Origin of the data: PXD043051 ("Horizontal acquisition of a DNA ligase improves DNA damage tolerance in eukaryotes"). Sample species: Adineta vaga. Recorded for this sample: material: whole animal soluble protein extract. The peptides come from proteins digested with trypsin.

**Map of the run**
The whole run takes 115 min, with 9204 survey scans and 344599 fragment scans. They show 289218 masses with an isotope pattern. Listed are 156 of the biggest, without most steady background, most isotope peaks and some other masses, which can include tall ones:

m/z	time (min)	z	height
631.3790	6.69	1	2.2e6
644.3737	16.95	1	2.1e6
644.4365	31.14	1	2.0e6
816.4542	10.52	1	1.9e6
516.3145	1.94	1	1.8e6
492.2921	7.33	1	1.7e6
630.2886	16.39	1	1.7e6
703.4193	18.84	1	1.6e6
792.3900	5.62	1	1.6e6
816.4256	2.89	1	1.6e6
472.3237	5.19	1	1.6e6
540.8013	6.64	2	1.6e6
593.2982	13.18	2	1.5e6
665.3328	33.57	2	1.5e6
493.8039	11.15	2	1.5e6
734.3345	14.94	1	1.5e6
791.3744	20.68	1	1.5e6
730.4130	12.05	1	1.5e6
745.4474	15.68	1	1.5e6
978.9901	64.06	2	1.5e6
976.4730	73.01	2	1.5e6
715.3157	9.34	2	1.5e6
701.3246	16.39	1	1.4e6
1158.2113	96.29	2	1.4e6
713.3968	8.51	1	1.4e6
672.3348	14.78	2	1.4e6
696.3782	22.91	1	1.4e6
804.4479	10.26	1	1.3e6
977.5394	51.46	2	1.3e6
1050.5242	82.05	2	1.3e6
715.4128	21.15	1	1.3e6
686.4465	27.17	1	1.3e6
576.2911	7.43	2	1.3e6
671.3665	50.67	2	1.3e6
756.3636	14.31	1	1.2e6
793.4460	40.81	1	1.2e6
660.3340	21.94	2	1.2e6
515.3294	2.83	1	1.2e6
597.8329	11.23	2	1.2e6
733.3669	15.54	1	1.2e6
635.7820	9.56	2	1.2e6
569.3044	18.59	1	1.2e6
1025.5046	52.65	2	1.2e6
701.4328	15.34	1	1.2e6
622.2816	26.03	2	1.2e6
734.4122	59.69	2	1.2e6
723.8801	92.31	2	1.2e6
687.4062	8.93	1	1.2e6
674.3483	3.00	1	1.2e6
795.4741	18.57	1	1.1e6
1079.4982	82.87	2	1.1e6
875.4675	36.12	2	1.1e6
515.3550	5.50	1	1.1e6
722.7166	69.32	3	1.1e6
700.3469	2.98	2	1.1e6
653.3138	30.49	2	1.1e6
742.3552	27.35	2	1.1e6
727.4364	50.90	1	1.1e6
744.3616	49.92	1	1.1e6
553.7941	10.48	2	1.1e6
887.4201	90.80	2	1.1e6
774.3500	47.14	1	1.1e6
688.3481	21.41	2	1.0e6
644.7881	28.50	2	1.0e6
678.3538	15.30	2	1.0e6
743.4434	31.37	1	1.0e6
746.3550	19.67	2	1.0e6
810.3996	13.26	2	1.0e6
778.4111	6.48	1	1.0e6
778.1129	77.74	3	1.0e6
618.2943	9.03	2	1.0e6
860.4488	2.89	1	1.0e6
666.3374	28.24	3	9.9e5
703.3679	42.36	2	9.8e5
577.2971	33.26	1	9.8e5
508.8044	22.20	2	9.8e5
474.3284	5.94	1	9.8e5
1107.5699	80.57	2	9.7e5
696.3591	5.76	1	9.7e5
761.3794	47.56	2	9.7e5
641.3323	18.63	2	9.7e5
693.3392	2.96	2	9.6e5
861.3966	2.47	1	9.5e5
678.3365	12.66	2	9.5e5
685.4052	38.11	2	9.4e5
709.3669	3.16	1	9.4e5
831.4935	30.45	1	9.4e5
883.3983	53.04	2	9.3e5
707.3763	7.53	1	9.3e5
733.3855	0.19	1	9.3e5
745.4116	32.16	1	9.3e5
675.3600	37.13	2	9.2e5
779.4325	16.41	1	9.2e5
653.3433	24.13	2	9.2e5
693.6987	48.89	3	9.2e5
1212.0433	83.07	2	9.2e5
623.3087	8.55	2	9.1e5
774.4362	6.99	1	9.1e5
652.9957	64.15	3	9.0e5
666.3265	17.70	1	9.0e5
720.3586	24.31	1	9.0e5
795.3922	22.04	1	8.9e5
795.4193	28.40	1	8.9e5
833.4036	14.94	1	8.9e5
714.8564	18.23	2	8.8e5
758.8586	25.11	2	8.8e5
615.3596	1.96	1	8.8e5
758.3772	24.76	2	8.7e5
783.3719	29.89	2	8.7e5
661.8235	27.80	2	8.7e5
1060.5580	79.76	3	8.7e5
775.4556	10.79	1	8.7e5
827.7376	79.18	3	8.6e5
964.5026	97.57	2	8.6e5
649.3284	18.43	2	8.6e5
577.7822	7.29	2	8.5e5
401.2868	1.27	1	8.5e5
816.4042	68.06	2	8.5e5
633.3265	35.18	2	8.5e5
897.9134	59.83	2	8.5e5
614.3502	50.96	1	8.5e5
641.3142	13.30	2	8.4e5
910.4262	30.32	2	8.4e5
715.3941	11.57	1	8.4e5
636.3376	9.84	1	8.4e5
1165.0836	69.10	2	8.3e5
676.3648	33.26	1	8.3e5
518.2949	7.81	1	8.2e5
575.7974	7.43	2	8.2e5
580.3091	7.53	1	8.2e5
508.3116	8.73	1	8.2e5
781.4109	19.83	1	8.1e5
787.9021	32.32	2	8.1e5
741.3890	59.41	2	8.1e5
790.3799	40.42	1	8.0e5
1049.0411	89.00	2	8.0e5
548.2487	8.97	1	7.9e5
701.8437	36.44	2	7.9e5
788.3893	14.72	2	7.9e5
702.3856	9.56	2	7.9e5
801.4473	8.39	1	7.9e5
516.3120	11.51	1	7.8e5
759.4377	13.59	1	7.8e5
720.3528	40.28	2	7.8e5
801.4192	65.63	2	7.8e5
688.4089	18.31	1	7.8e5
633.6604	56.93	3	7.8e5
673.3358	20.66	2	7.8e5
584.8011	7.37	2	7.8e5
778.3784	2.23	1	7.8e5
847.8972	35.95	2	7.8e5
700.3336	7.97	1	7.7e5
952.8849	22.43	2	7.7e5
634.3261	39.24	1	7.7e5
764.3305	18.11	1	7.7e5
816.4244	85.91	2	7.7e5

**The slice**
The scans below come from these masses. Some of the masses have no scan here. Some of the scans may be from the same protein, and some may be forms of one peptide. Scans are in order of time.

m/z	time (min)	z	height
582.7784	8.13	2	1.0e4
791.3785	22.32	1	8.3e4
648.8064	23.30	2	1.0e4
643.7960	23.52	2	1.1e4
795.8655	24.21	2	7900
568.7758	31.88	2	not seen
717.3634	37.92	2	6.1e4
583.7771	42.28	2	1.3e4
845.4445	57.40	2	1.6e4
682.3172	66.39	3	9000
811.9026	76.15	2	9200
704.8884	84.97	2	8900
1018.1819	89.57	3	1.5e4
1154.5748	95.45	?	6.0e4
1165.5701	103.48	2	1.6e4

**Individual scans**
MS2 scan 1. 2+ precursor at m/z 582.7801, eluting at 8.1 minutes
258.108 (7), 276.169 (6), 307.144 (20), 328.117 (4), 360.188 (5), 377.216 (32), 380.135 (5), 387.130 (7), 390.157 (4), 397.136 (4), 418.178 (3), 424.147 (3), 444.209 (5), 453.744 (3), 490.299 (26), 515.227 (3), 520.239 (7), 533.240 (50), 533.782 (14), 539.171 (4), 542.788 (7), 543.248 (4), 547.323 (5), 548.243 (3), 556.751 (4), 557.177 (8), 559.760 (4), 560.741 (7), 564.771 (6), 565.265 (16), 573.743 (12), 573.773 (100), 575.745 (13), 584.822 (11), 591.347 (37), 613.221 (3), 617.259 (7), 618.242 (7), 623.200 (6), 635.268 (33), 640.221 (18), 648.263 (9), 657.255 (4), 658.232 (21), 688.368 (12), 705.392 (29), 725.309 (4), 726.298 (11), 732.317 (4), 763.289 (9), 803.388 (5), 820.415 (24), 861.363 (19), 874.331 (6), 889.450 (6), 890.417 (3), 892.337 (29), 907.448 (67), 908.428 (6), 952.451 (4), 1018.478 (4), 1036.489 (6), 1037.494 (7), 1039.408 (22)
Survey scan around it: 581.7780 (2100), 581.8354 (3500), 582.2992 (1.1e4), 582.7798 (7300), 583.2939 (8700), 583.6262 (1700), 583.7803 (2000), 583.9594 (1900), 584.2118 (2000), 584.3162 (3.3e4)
Call: QESDNTITTR
Certainty: 0.99
Peak annotations:
258.108 7 b(2)
276.169 6 y(2)
307.144 20 n/a
328.117 4 b(3)-NH3
360.188 5 y(3)-NH3
377.216 32 y(3)
380.135 5 n/a
387.130 7 n/a
390.157 4 n/a
397.136 4 n/a
418.178 3 n/a
424.147 3 n/a
444.209 5 internal DNTI
453.744 3 n/a
490.299 26 y(4)
515.227 3 n/a
520.239 7 n/a
533.240 50 n/a
533.782 14 n/a
539.171 4 n/a
542.788 7 n/a
543.248 4 n/a
547.323 5 n/a
548.243 3 n/a
556.751 4 n/a
557.177 8 b(5)-NH3
559.760 4 n/a
560.741 7 n/a
564.771 6 n/a
565.265 16 n/a
573.743 12 n/a
573.773 100 parent-H2O(2+)
575.745 13 n/a
584.822 11 n/a
591.347 37 y(5)
613.221 3 n/a
617.259 7 n/a
618.242 7 n/a
623.200 6 n/a
635.268 33 n/a
640.221 18 n/a
648.263 9 n/a
657.255 4 b(6)-H2O
658.232 21 b(6)-NH3
688.368 12 y(6)-NH3
705.392 29 y(6)
725.309 4 n/a
726.298 11 n/a
732.317 4 n/a
763.289 9 n/a
803.388 5 y(7)-NH3
820.415 24 y(7)
861.363 19 n/a
874.331 6 n/a
889.450 6 y(8)-H2O
890.417 3 y(8)-NH3
892.337 29 n/a
907.448 67 y(8)
908.428 6 n/a
952.451 4 n/a
1018.478 4 y(9)-H2O
1036.489 6 y(9)
1037.494 7 y(9) iso1
1039.408 22 n/a

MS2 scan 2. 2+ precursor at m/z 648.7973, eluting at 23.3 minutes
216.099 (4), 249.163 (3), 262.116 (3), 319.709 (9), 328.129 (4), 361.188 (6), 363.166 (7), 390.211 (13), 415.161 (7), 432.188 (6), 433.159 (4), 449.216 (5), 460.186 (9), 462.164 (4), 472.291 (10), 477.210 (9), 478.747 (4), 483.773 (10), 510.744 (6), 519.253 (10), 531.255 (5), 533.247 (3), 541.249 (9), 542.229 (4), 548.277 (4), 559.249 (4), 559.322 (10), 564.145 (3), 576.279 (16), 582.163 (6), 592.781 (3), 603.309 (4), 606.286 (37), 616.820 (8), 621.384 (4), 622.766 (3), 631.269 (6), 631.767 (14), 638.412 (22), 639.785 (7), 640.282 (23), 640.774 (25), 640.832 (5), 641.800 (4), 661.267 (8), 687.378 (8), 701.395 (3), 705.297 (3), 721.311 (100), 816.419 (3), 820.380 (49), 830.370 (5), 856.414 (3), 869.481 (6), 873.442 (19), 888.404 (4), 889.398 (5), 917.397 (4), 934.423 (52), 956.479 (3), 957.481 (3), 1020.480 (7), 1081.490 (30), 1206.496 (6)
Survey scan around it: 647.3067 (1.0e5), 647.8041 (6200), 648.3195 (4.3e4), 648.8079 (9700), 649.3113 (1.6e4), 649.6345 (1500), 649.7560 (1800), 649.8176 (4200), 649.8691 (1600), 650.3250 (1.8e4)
Call: TNFNVDSDTAGR
Certainty: 0.99
Peak annotations:
216.099 4 b(2)
249.163 3 n/a
262.116 3 n/a
319.709 9 n/a
328.129 4 n/a
361.188 6 internal FNV
363.166 7 b(3)
390.211 13 n/a
415.161 7 n/a
432.188 6 n/a
433.159 4 n/a
449.216 5 a(4)
460.186 9 b(4)-NH3
462.164 4 n/a
472.291 10 n/a
477.210 9 b(4)
478.747 4 n/a
483.773 10 n/a
510.744 6 n/a
519.253 10 y(5)
531.255 5 n/a
533.247 3 n/a
541.249 9 y(10)(2+)
542.229 4 n/a
548.277 4 n/a
559.249 4 b(5)-NH3
559.322 10 n/a
564.145 3 n/a
576.279 16 b(5)
582.163 6 n/a
592.781 3 n/a
603.309 4 n/a
606.286 37 y(6)
616.820 8 n/a
621.384 4 n/a
622.766 3 n/a
631.269 6 n/a
631.767 14 n/a
638.412 22 n/a
639.785 7 parent-H2O(2+)
640.282 23 parent-NH3(2+)
640.774 25 n/a
640.832 5 n/a
641.800 4 n/a
661.267 8 n/a
687.378 8 n/a
701.395 3 n/a
705.297 3 n/a
721.311 100 y(7)
816.419 3 n/a
820.380 49 y(8)
830.370 5 n/a
856.414 3 n/a
869.481 6 n/a
873.442 19 n/a
888.404 4 n/a
889.398 5 n/a
917.397 4 y(9)-NH3
934.423 52 y(9)
956.479 3 n/a
957.481 3 n/a
1020.480 7 n/a
1081.490 30 y(10)
1206.496 6 n/a

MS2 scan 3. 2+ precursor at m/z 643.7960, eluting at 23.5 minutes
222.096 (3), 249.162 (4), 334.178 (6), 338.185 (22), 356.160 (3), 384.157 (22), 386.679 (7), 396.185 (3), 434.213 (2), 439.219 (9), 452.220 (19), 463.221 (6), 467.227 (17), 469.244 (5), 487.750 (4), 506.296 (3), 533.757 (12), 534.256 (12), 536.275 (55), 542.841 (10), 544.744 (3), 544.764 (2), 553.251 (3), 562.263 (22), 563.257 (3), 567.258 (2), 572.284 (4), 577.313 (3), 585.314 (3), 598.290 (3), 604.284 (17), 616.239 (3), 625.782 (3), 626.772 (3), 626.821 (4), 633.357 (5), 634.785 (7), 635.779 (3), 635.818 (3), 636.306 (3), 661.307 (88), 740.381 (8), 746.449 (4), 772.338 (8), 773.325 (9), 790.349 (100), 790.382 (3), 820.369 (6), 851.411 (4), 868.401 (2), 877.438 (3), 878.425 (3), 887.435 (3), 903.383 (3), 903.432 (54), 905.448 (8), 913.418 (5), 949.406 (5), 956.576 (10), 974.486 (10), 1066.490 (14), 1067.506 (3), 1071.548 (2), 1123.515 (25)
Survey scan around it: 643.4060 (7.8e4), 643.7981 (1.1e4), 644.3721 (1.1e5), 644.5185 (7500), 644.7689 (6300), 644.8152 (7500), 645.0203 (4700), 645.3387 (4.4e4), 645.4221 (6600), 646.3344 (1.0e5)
Call: YGYLEGHEYR
Certainty: 0.99
Peak annotations:
222.096 3 n/a
249.162 4 n/a
334.178 6 internal GYL
338.185 22 y(2)
356.160 3 a(3)
384.157 22 b(3)
386.679 7 n/a
396.185 3 n/a
434.213 2 n/a
439.219 9 n/a
452.220 19 y(7)(2+)
463.221 6 internal GYLE
467.227 17 y(3)
469.244 5 n/a
487.750 4 n/a
506.296 3 n/a
533.757 12 y(8)(2+)
534.256 12 y(8)(2+) iso1
536.275 55 n/a
542.841 10 n/a
544.744 3 n/a
544.764 2 n/a
553.251 3 y(9)-H2O(2+)
562.263 22 y(9)(2+)
563.257 3 n/a
567.258 2 n/a
572.284 4 n/a
577.313 3 n/a
585.314 3 n/a
598.290 3 n/a
604.284 17 y(4)
616.239 3 n/a
625.782 3 n/a
626.772 3 n/a
626.821 4 n/a
633.357 5 n/a
634.785 7 parent-H2O(2+)
635.779 3 n/a
635.818 3 n/a
636.306 3 n/a
661.307 88 y(5)
740.381 8 n/a
746.449 4 n/a
772.338 8 y(6)-H2O
773.325 9 y(6)-NH3
790.349 100 y(6)
790.382 3 n/a
820.369 6 b(7)
851.411 4 n/a
868.401 2 n/a
877.438 3 n/a
878.425 3 n/a
887.435 3 n/a
903.383 3 n/a
903.432 54 y(7)
905.448 8 n/a
913.418 5 n/a
949.406 5 b(8)
956.576 10 n/a
974.486 10 n/a
1066.490 14 y(8)
1067.506 3 n/a
1071.548 2 n/a
1123.515 25 y(9)

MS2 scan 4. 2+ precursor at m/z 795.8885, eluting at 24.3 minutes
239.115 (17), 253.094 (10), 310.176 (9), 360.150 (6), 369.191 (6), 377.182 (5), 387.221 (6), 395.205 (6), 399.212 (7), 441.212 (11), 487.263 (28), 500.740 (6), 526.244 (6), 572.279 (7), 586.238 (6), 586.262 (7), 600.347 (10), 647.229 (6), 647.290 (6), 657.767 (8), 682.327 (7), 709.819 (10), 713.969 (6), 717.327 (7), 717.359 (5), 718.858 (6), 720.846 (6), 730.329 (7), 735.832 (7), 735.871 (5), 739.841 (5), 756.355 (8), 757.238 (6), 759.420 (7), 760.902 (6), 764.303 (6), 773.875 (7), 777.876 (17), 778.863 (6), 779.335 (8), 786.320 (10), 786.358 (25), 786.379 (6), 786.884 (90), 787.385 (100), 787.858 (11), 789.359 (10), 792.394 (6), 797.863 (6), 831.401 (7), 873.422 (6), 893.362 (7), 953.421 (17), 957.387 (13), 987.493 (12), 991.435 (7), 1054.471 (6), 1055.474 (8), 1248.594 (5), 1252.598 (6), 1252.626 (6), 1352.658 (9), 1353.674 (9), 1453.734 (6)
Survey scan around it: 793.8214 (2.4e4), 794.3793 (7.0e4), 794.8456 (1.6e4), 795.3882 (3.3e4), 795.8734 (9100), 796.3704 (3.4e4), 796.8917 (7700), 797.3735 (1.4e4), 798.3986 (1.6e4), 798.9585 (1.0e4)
Call: HTTTYC(cam)QVLTPNR
Certainty: 0.99
Peak annotations:
239.115 17 b(2)
253.094 10 n/a
310.176 9 n/a
360.150 6 n/a
369.191 6 y(3)-NH3
377.182 5 n/a
387.221 6 n/a
395.205 6 n/a
399.212 7 n/a
441.212 11 b(4)
487.263 28 y(4)
500.740 6 n/a
526.244 6 n/a
572.279 7 n/a
586.238 6 n/a
586.262 7 b(5)-H2O
600.347 10 y(5)
647.229 6 n/a
647.290 6 n/a
657.767 8 n/a
682.327 7 n/a
709.819 10 n/a
713.969 6 n/a
717.327 7 n/a
717.359 5 n/a
718.858 6 y(12)-NH3(2+)
720.846 6 n/a
730.329 7 n/a
735.832 7 n/a
735.871 5 n/a
739.841 5 n/a
756.355 8 n/a
757.238 6 n/a
759.420 7 n/a
760.902 6 n/a
764.303 6 b(6)
773.875 7 n/a
777.876 17 n/a
778.863 6 n/a
779.335 8 n/a
786.320 10 n/a
786.358 25 n/a
786.379 6 n/a
786.884 90 parent-H2O(2+)
787.385 100 parent-NH3(2+)
787.858 11 n/a
789.359 10 n/a
792.394 6 n/a
797.863 6 n/a
831.401 7 n/a
873.422 6 n/a
893.362 7 n/a
953.421 17 n/a
957.387 13 n/a
987.493 12 y(8)
991.435 7 b(8)
1054.471 6 n/a
1055.474 8 n/a
1248.594 5 n/a
1252.598 6 n/a
1252.626 6 n/a
1352.658 9 y(11)
1353.674 9 n/a
1453.734 6 y(12)

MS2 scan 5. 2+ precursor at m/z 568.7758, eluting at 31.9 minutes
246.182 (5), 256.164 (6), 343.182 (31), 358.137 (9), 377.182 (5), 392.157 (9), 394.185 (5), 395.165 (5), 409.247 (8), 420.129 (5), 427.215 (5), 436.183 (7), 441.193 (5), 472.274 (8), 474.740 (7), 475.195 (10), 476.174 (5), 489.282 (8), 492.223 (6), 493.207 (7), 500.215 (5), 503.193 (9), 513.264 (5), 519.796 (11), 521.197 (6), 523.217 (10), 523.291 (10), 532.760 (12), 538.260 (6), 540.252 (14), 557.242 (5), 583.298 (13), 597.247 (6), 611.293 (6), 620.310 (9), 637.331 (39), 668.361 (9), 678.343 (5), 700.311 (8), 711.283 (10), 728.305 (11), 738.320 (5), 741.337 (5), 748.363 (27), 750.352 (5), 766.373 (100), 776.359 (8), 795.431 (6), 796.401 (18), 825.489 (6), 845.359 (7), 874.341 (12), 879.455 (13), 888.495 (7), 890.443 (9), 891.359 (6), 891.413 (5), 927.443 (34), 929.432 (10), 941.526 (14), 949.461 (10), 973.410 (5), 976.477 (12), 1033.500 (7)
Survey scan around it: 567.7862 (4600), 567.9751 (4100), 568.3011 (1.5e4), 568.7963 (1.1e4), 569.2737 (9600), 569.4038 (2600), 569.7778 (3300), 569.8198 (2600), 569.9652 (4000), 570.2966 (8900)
Call: unassigned

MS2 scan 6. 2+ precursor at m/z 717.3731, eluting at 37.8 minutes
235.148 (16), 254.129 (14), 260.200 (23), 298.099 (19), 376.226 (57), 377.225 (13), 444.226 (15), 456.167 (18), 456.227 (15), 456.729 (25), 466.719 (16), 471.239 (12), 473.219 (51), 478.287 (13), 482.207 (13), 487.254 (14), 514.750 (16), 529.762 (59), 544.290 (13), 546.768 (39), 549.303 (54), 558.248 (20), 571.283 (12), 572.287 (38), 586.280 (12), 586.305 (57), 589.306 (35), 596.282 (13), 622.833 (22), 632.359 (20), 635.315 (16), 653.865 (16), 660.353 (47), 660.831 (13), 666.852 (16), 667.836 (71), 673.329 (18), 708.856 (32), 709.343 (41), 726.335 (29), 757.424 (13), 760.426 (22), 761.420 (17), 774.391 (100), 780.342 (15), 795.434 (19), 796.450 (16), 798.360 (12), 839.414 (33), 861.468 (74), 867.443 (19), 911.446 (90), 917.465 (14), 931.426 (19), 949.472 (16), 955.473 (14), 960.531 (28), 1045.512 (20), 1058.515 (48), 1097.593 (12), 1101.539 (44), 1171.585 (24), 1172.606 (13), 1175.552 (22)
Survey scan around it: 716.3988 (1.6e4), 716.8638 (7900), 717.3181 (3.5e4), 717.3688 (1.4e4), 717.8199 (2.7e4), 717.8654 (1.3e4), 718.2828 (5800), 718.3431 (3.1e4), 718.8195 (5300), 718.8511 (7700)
Call: VYLFHGQAGQWK
Certainty: 0.99
Peak annotations:
235.148 16 a(2)
254.129 14 n/a
260.200 23 n/a
298.099 19 n/a
376.226 57 b(3)
377.225 13 n/a
444.226 15 y(3)-NH3
456.167 18 n/a
456.227 15 y(8)(2+)
456.729 25 n/a
466.719 16 n/a
471.239 12 n/a
473.219 51 n/a
478.287 13 n/a
482.207 13 n/a
487.254 14 b(9)(2+)
514.750 16 n/a
529.762 59 y(9)(2+)
544.290 13 n/a
546.768 39 n/a
549.303 54 n/a
558.248 20 n/a
571.283 12 n/a
572.287 38 y(5)-NH3
586.280 12 n/a
586.305 57 y(10)(2+)
589.306 35 y(5)
596.282 13 n/a
622.833 22 n/a
632.359 20 a(5)
635.315 16 b(11)-H2O(2+)
653.865 16 n/a
660.353 47 b(5)
660.831 13 n/a
666.852 16 n/a
667.836 71 y(11)(2+)
673.329 18 n/a
708.856 32 parent-NH3(2+)
709.343 41 n/a
726.335 29 n/a
757.424 13 n/a
760.426 22 n/a
761.420 17 n/a
774.391 100 y(7)
780.342 15 n/a
795.434 19 n/a
796.450 16 n/a
798.360 12 n/a
839.414 33 n/a
861.468 74 n/a
867.443 19 n/a
911.446 90 y(8)
917.465 14 n/a
931.426 19 n/a
949.472 16 n/a
955.473 14 b(9)-H2O
960.531 28 n/a
1045.512 20 n/a
1058.515 48 y(9)
1097.593 12 n/a
1101.539 44 b(10)
1171.585 24 y(10)
1172.606 13 n/a
1175.552 22 n/a

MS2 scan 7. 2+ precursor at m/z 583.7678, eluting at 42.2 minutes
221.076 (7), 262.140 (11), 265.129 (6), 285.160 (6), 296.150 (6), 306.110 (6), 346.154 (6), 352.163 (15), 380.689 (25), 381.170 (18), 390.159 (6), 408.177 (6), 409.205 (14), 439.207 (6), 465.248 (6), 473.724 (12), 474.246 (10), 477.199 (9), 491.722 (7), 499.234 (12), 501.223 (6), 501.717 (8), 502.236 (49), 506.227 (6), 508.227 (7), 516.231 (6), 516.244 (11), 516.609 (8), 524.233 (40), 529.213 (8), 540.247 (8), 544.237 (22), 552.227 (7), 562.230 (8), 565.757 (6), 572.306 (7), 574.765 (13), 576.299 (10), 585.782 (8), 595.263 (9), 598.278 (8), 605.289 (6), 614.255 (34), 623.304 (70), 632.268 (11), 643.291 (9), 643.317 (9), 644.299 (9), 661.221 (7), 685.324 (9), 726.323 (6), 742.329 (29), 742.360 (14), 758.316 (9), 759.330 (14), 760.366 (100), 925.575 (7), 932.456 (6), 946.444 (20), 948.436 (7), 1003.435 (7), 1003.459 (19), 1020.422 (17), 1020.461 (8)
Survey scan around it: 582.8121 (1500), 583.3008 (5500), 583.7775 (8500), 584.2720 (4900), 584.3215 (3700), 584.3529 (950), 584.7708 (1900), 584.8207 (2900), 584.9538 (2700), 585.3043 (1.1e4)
Call: YGWHVDFDK
Certainty: 0.99
Peak annotations:
221.076 7 n/a
262.140 11 y(2)
265.129 6 n/a
285.160 6 n/a
296.150 6 n/a
306.110 6 n/a
346.154 6 n/a
352.163 15 internal HVD
380.689 25 y(6)(2+)
381.170 18 internal GWH
390.159 6 n/a
408.177 6 n/a
409.205 14 y(3)
439.207 6 n/a
465.248 6 n/a
473.724 12 y(7)(2+)
474.246 10 n/a
477.199 9 internal VDFD
491.722 7 n/a
499.234 12 n/a
501.223 6 n/a
501.717 8 b(8)-H2O(2+)
502.236 49 y(8)(2+)
506.227 6 y(4)-H2O
508.227 7 n/a
516.231 6 n/a
516.244 11 n/a
516.609 8 n/a
524.233 40 y(4)
529.213 8 n/a
540.247 8 n/a
544.237 22 b(4)
552.227 7 n/a
562.230 8 n/a
565.757 6 n/a
572.306 7 n/a
574.765 13 parent-H2O(2+)
576.299 10 n/a
585.782 8 n/a
595.263 9 n/a
598.278 8 n/a
605.289 6 y(5)-H2O
614.255 34 n/a
623.304 70 y(5)
632.268 11 n/a
643.291 9 b(5)
643.317 9 n/a
644.299 9 n/a
661.221 7 n/a
685.324 9 n/a
726.323 6 n/a
742.329 29 n/a
742.360 14 y(6)-H2O
758.316 9 b(6)
759.330 14 n/a
760.366 100 y(6)
925.575 7 n/a
932.456 6 n/a
946.444 20 y(7)
948.436 7 n/a
1003.435 7 n/a
1003.459 19 y(8)
1020.422 17 b(8)
1020.461 8 n/a

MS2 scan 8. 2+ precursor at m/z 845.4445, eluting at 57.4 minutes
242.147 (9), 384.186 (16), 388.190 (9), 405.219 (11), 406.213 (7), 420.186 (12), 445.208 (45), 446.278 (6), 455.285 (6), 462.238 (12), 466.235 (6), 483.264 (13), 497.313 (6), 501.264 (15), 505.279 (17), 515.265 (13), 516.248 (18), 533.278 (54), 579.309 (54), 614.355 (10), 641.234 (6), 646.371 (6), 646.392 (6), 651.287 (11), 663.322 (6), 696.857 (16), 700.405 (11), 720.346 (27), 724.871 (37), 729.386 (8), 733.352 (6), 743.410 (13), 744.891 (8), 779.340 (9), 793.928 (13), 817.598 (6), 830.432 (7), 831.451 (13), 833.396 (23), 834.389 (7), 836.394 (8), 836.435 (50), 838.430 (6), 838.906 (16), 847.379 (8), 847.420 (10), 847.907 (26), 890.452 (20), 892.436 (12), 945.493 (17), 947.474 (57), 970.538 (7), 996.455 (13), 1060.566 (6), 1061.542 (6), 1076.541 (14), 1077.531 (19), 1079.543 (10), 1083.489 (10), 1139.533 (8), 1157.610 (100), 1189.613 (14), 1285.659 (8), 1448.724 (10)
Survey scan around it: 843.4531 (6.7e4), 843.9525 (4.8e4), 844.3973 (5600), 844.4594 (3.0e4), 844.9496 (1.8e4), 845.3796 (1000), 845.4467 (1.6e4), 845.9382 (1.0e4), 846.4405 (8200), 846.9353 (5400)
Call: QIYGAPLGGLGC(cam)GTIGR
Certainty: 0.50
Other contenders: QIYGAPIGGLGC(cam)GTIGR - 0.50
Leucine and isoleucine cannot be told apart here.
Peak annotations, taking the likeliest candidate:
242.147 9 b(2)
384.186 16 n/a
388.190 9 b(3)-NH3
405.219 11 b(3)
406.213 7 n/a
420.186 12 n/a
445.208 45 b(4)-NH3
446.278 6 y(4)
455.285 6 n/a
462.238 12 b(4)
466.235 6 n/a
483.264 13 n/a
497.313 6 n/a
501.264 15 n/a
505.279 17 a(5)
515.265 13 b(5)-H2O
516.248 18 b(5)-NH3
533.278 54 b(5)
579.309 54 y(12)(2+)
614.355 10 n/a
641.234 6 n/a
646.371 6 n/a
646.392 6 n/a
651.287 11 n/a
663.322 6 y(6)
696.857 16 n/a
700.405 11 n/a
720.346 27 y(7)
724.871 37 y(15)(2+)
729.386 8 n/a
733.352 6 n/a
743.410 13 b(7)
744.891 8 n/a
779.340 9 n/a
793.928 13 n/a
817.598 6 n/a
830.432 7 n/a
831.451 13 n/a
833.396 23 n/a
834.389 7 n/a
836.394 8 n/a
836.435 50 parent-H2O(2+)
838.430 6 n/a
838.906 16 n/a
847.379 8 n/a
847.420 10 n/a
847.907 26 n/a
890.452 20 y(9)
892.436 12 n/a
945.493 17 n/a
947.474 57 y(10)
970.538 7 b(10)
996.455 13 n/a
1060.566 6 y(11)
1061.542 6 n/a
1076.541 14 n/a
1077.531 19 n/a
1079.543 10 n/a
1083.489 10 n/a
1139.533 8 n/a
1157.610 100 y(12)
1189.613 14 n/a
1285.659 8 y(14)
1448.724 10 y(15)

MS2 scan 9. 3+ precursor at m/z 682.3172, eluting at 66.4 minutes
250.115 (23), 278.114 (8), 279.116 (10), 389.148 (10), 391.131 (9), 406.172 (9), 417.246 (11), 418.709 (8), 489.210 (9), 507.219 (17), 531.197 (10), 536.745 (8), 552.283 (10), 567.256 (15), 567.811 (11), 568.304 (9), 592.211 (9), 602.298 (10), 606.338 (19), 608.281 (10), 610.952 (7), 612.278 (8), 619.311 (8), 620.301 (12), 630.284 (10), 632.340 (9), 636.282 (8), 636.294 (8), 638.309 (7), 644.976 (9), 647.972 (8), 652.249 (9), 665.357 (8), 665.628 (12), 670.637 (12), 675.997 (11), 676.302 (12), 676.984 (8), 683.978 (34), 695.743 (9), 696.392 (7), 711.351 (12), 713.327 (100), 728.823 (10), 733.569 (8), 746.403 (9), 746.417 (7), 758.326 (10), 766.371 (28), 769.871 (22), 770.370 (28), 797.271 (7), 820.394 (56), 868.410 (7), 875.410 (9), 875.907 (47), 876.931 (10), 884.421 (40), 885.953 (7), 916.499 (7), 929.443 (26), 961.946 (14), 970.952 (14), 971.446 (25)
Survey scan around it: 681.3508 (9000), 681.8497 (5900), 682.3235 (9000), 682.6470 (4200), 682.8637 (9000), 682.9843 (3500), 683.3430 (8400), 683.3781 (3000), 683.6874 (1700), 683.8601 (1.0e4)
Call: NYQTLPDHFYFSDIER
Certainty: 0.99
Peak annotations:
250.115 23 a(2)
278.114 8 b(2)
279.116 10 n/a
389.148 10 b(3)-NH3
391.131 9 n/a
406.172 9 b(3)
417.246 11 y(3)
418.709 8 n/a
489.210 9 b(4)-H2O
507.219 17 b(4)
531.197 10 n/a
536.745 8 n/a
552.283 10 n/a
567.256 15 n/a
567.811 11 n/a
568.304 9 n/a
592.211 9 n/a
602.298 10 b(5)-H2O
606.338 19 n/a
608.281 10 n/a
610.952 7 n/a
612.278 8 n/a
619.311 8 y(5)
620.301 12 b(5)
630.284 10 n/a
632.340 9 n/a
636.282 8 n/a
636.294 8 n/a
638.309 7 n/a
644.976 9 n/a
647.972 8 n/a
652.249 9 n/a
665.357 8 n/a
665.628 12 n/a
670.637 12 n/a
675.997 11 n/a
676.302 12 n/a
676.984 8 n/a
683.978 34 n/a
695.743 9 n/a
696.392 7 n/a
711.351 12 n/a
713.327 100 y(11)(2+)
728.823 10 n/a
733.569 8 n/a
746.403 9 n/a
746.417 7 n/a
758.326 10 n/a
766.371 28 y(6)
769.871 22 y(12)(2+)
770.370 28 y(12)(2+) iso1
797.271 7 n/a
820.394 56 y(13)(2+)
868.410 7 n/a
875.410 9 y(14)-H2O(2+)
875.907 47 y(14)-NH3(2+)
876.931 10 n/a
884.421 40 y(14)(2+)
885.953 7 n/a
916.499 7 n/a
929.443 26 y(7)
961.946 14 n/a
970.952 14 n/a
971.446 25 n/a

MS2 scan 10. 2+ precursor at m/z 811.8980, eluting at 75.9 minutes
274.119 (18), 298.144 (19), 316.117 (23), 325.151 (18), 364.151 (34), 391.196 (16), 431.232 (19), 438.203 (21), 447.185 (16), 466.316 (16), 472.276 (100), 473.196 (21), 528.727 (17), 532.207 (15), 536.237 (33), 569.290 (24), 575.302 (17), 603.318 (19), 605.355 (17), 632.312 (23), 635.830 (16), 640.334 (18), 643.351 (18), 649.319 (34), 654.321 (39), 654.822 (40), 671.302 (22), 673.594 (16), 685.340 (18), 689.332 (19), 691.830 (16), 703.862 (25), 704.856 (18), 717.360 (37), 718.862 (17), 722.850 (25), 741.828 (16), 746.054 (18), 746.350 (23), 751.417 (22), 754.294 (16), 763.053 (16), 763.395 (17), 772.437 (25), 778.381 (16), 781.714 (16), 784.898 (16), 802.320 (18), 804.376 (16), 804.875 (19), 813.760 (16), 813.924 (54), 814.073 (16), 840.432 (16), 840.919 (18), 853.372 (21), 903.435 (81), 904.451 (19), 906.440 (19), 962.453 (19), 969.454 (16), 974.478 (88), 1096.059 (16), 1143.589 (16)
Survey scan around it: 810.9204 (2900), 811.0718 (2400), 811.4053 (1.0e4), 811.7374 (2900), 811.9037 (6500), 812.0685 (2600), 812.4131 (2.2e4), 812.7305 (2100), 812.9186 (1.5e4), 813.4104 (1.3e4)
Call: TSEFALAWNMPEVK
Certainty: 0.90
Peak annotations:
274.119 18 n/a
298.144 19 n/a
316.117 23 n/a
325.151 18 n/a
364.151 34 internal SEF
391.196 16 n/a
431.232 19 n/a
438.203 21 n/a
447.185 16 b(4)-H2O
466.316 16 n/a
472.276 100 y(4)
473.196 21 n/a
528.727 17 n/a
532.207 15 n/a
536.237 33 b(5)
569.290 24 n/a
575.302 17 n/a
603.318 19 y(5)
605.355 17 n/a
632.312 23 n/a
635.830 16 n/a
640.334 18 n/a
643.351 18 n/a
649.319 34 b(6)
654.321 39 n/a
654.822 40 n/a
671.302 22 n/a
673.594 16 n/a
685.340 18 n/a
689.332 19 n/a
691.830 16 n/a
703.862 25 n/a
704.856 18 n/a
717.360 37 y(6)
718.862 17 n/a
722.850 25 n/a
741.828 16 n/a
746.054 18 n/a
746.350 23 n/a
751.417 22 n/a
754.294 16 n/a
763.053 16 n/a
763.395 17 n/a
772.437 25 n/a
778.381 16 n/a
781.714 16 n/a
784.898 16 n/a
802.320 18 n/a
804.376 16 n/a
804.875 19 n/a
813.760 16 n/a
813.924 54 n/a
814.073 16 n/a
840.432 16 n/a
840.919 18 n/a
853.372 21 n/a
903.435 81 y(7)
904.451 19 n/a
906.440 19 b(8)
962.453 19 n/a
969.454 16 n/a
974.478 88 y(8)
1096.059 16 n/a
1143.589 16 n/a

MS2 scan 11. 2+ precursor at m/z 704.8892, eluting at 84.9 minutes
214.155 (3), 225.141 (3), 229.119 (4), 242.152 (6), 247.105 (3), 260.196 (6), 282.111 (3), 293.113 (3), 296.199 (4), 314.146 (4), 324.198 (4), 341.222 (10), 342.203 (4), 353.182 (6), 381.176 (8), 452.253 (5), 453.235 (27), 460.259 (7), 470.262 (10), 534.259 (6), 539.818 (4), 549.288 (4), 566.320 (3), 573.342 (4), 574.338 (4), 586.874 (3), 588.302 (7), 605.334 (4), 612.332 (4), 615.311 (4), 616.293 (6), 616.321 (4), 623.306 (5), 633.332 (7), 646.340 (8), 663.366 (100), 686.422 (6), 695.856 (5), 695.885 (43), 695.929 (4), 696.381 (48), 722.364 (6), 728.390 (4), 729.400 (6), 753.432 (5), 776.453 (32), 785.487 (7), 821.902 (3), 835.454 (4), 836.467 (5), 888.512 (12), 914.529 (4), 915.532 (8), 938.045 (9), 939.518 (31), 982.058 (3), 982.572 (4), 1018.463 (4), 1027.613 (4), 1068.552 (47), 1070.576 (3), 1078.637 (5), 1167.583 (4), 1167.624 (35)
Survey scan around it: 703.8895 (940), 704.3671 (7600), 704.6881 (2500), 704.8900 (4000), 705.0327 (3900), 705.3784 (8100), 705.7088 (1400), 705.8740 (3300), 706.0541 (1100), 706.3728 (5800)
Call: QLVEYIPLFMR
Certainty: 0.99
Peak annotations:
214.155 3 a(2)
225.141 3 n/a
229.119 4 internal VE
242.152 6 b(2)
247.105 3 n/a
260.196 6 n/a
282.111 3 n/a
293.113 3 internal EY
296.199 4 n/a
314.146 4 n/a
324.198 4 b(3)-NH3
341.222 10 b(3)
342.203 4 internal LVE
353.182 6 n/a
381.176 8 n/a
452.253 5 b(4)-H2O
453.235 27 y(3)
460.259 7 n/a
470.262 10 b(4)
534.259 6 n/a
539.818 4 n/a
549.288 4 y(4)-NH3
566.320 3 y(4)
573.342 4 n/a
574.338 4 n/a
586.874 3 n/a
588.302 7 n/a
605.334 4 a(5)
612.332 4 n/a
615.311 4 b(5)-H2O
616.293 6 b(5)-NH3
616.321 4 n/a
623.306 5 n/a
633.332 7 b(5)
646.340 8 y(5)-NH3
663.366 100 y(5)
686.422 6 n/a
695.856 5 n/a
695.885 43 parent-H2O(2+)
695.929 4 n/a
696.381 48 parent-NH3(2+)
722.364 6 n/a
728.390 4 b(6)-H2O
729.400 6 b(6)-NH3
753.432 5 n/a
776.453 32 y(6)
785.487 7 n/a
821.902 3 n/a
835.454 4 n/a
836.467 5 n/a
888.512 12 n/a
914.529 4 n/a
915.532 8 n/a
938.045 9 n/a
939.518 31 y(7)
982.058 3 n/a
982.572 4 n/a
1018.463 4 n/a
1027.613 4 n/a
1068.552 47 y(8)
1070.576 3 n/a
1078.637 5 n/a
1167.583 4 n/a
1167.624 35 y(9)

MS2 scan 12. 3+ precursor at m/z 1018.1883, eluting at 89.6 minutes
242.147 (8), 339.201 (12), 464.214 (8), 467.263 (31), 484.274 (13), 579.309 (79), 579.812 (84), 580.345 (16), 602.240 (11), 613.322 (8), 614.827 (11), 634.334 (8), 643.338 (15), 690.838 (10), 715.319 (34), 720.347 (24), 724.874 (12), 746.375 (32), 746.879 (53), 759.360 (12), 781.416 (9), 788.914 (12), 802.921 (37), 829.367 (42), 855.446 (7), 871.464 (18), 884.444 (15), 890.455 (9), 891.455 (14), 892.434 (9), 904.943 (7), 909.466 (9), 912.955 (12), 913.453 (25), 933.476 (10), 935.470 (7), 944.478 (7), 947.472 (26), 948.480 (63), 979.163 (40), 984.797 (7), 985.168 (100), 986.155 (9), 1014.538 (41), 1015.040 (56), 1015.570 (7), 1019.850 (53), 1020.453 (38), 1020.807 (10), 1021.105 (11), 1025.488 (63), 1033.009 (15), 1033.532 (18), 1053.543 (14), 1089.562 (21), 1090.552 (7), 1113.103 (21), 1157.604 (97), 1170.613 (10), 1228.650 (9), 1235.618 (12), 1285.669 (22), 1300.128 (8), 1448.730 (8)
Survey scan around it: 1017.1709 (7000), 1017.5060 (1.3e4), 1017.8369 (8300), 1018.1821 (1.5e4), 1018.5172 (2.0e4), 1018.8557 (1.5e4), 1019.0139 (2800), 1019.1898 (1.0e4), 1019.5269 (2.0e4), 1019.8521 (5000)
Call: AHMDFINPVPLQQIYGAPLGGLGC(cam)GTIGR
Certainty: 0.75
Other contenders: AHMDFLNPVPLQQIYGAPIGGLGC(cam)GTIGR - 0.15
Leucine and isoleucine cannot be told apart here.
Peak annotations, taking the likeliest candidate:
242.147 8 n/a
339.201 12 internal PLQ
464.214 8 n/a
467.263 31 internal PLQQ
484.274 13 n/a
579.309 79 y(12)(2+)
579.812 84 y(12)(2+) iso1
580.345 16 internal PLQQI
602.240 11 b(5)
613.322 8 n/a
614.827 11 y(13)(2+)
634.334 8 y(14)-H2O(2+)
643.338 15 y(14)(2+)
690.838 10 n/a
715.319 34 b(6)
720.347 24 y(7)
724.874 12 y(15)(2+)
746.375 32 b(13)(2+)
746.879 53 b(13)(2+) iso1
759.360 12 n/a
781.416 9 y(16)(2+)
788.914 12 n/a
802.921 37 b(14)(2+)
829.367 42 b(7)
855.446 7 n/a
871.464 18 n/a
884.444 15 b(15)(2+)
890.455 9 y(9)
891.455 14 n/a
892.434 9 n/a
904.943 7 n/a
909.466 9 y(18)(2+)
912.955 12 b(16)(2+)
913.453 25 b(16)(2+) iso1
933.476 10 n/a
935.470 7 n/a
944.478 7 n/a
947.472 26 y(10)
948.480 63 b(17)(2+)
979.163 40 n/a
984.797 7 n/a
985.168 100 n/a
986.155 9 n/a
1014.538 41 y(20)(2+)
1015.040 56 y(20)(2+) iso1
1015.570 7 n/a
1019.850 53 n/a
1020.453 38 n/a
1020.807 10 n/a
1021.105 11 n/a
1025.488 63 b(9)
1033.009 15 n/a
1033.532 18 n/a
1053.543 14 b(19)(2+)
1089.562 21 n/a
1090.552 7 n/a
1113.103 21 n/a
1157.604 97 y(12)
1170.613 10 n/a
1228.650 9 y(13)
1235.618 12 b(11)
1285.669 22 y(14)
1300.128 8 n/a
1448.730 8 y(15)

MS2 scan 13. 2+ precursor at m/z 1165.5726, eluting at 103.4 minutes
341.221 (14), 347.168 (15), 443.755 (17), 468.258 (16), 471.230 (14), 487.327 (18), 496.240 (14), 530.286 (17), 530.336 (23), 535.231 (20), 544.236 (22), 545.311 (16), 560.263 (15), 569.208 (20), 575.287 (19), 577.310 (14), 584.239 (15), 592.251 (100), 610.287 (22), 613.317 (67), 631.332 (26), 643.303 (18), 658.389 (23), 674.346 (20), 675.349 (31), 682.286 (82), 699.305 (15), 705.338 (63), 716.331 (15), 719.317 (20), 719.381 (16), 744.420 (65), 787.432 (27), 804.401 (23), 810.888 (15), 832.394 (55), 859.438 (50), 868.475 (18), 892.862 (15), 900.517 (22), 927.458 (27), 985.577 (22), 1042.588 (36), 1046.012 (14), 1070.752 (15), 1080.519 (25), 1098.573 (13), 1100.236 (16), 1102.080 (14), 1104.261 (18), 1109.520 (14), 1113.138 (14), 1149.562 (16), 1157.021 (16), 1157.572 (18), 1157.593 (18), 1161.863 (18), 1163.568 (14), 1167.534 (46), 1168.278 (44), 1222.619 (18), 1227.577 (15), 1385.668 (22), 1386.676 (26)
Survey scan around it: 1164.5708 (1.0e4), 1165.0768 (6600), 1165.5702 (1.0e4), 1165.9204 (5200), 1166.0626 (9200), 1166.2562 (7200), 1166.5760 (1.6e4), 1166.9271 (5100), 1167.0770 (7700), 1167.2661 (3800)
Call: LLLDMMDLSAFDFLIGNMDR
Certainty: 0.90
Peak annotations:
341.221 14 n/a
347.168 15 n/a
443.755 17 n/a
468.258 16 n/a
471.230 14 n/a
487.327 18 n/a
496.240 14 n/a
530.286 17 n/a
530.336 23 n/a
535.231 20 y(4)
544.236 22 n/a
545.311 16 n/a
560.263 15 n/a
569.208 20 n/a
575.287 19 n/a
577.310 14 n/a
584.239 15 n/a
592.251 100 y(5)
610.287 22 n/a
613.317 67 n/a
631.332 26 n/a
643.303 18 n/a
658.389 23 n/a
674.346 20 n/a
675.349 31 n/a
682.286 82 n/a
699.305 15 n/a
705.338 63 y(6)
716.331 15 n/a
719.317 20 n/a
719.381 16 n/a
744.420 65 n/a
787.432 27 n/a
804.401 23 a(7)
810.888 15 n/a
832.394 55 b(7)
859.438 50 n/a
868.475 18 n/a
892.862 15 n/a
900.517 22 n/a
927.458 27 b(8)-H2O
985.577 22 n/a
1042.588 36 n/a
1046.012 14 n/a
1070.752 15 n/a
1080.519 25 y(9)
1098.573 13 n/a
1100.236 16 n/a
1102.080 14 n/a
1104.261 18 n/a
1109.520 14 n/a
1113.138 14 n/a
1149.562 16 n/a
1157.021 16 n/a
1157.572 18 n/a
1157.593 18 n/a
1161.863 18 n/a
1163.568 14 n/a
1167.534 46 n/a
1168.278 44 n/a
1222.619 18 n/a
1227.577 15 y(10)
1385.668 22 y(12)
1386.676 26 y(12) iso1

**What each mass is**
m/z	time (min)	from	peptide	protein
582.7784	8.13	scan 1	QESDNTITTR	Non-lysosomal glucosylceramidase (A0A814U741)
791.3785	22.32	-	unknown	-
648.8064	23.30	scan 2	TNFNVDSDTAGR	a variant or close relative of Non-lysosomal glucosylceramidase (A0A814U741)
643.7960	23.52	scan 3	YGYLEGHEYR	Non-lysosomal glucosylceramidase (A0A814U741)
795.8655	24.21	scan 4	HTTTYC(cam)QVLTPNR	Non-lysosomal glucosylceramidase (A0A814U741)
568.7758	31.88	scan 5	unknown	-
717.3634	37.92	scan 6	VYLFHGQAGQWK	Non-lysosomal glucosylceramidase (A0A814U741)
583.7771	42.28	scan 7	YGWHVDFDK	a variant or close relative of Non-lysosomal glucosylceramidase (A0A814U741)
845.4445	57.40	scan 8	QIYGAPLGGLGC(cam)GTIGR (I or L uncertain)	Non-lysosomal glucosylceramidase (A0A814U741)
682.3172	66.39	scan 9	NYQTLPDHFYFSDIER	FAM20 C-terminal domain-containing protein (A0A814B4D4)
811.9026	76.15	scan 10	TSEFALAWNMPEVK	a variant or close relative of Non-lysosomal glucosylceramidase (A0A814U741)
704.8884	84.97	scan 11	QLVEYIPLFMR	Non-lysosomal glucosylceramidase (A0A814U741)
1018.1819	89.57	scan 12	AHMDFINPVPLQQIYGAPLGGLGC(cam)GTIGR (I or L uncertain)	Non-lysosomal glucosylceramidase (A0A814U741)
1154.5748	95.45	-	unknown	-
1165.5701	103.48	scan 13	LLLDMMDLSAFDFLIGNMDR	FAM20 C-terminal domain-containing protein (A0A814B4D4)

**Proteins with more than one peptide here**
- Scans 1, 2, 3, 4, 6, 7, 8, 10, 11 and 12: 10 peptides of Non-lysosomal glucosylceramidase (EDS130_LOCUS23686, A0A814U741, Adineta ricciae) or of its close relatives.
- Scans 9 and 13: 2 peptides of FAM20 C-terminal domain-containing protein (QVE165_LOCUS10586, A0A814B4D4, Adineta steineri). These scans cover residues 285-300 and 433-452 of its 568 residues.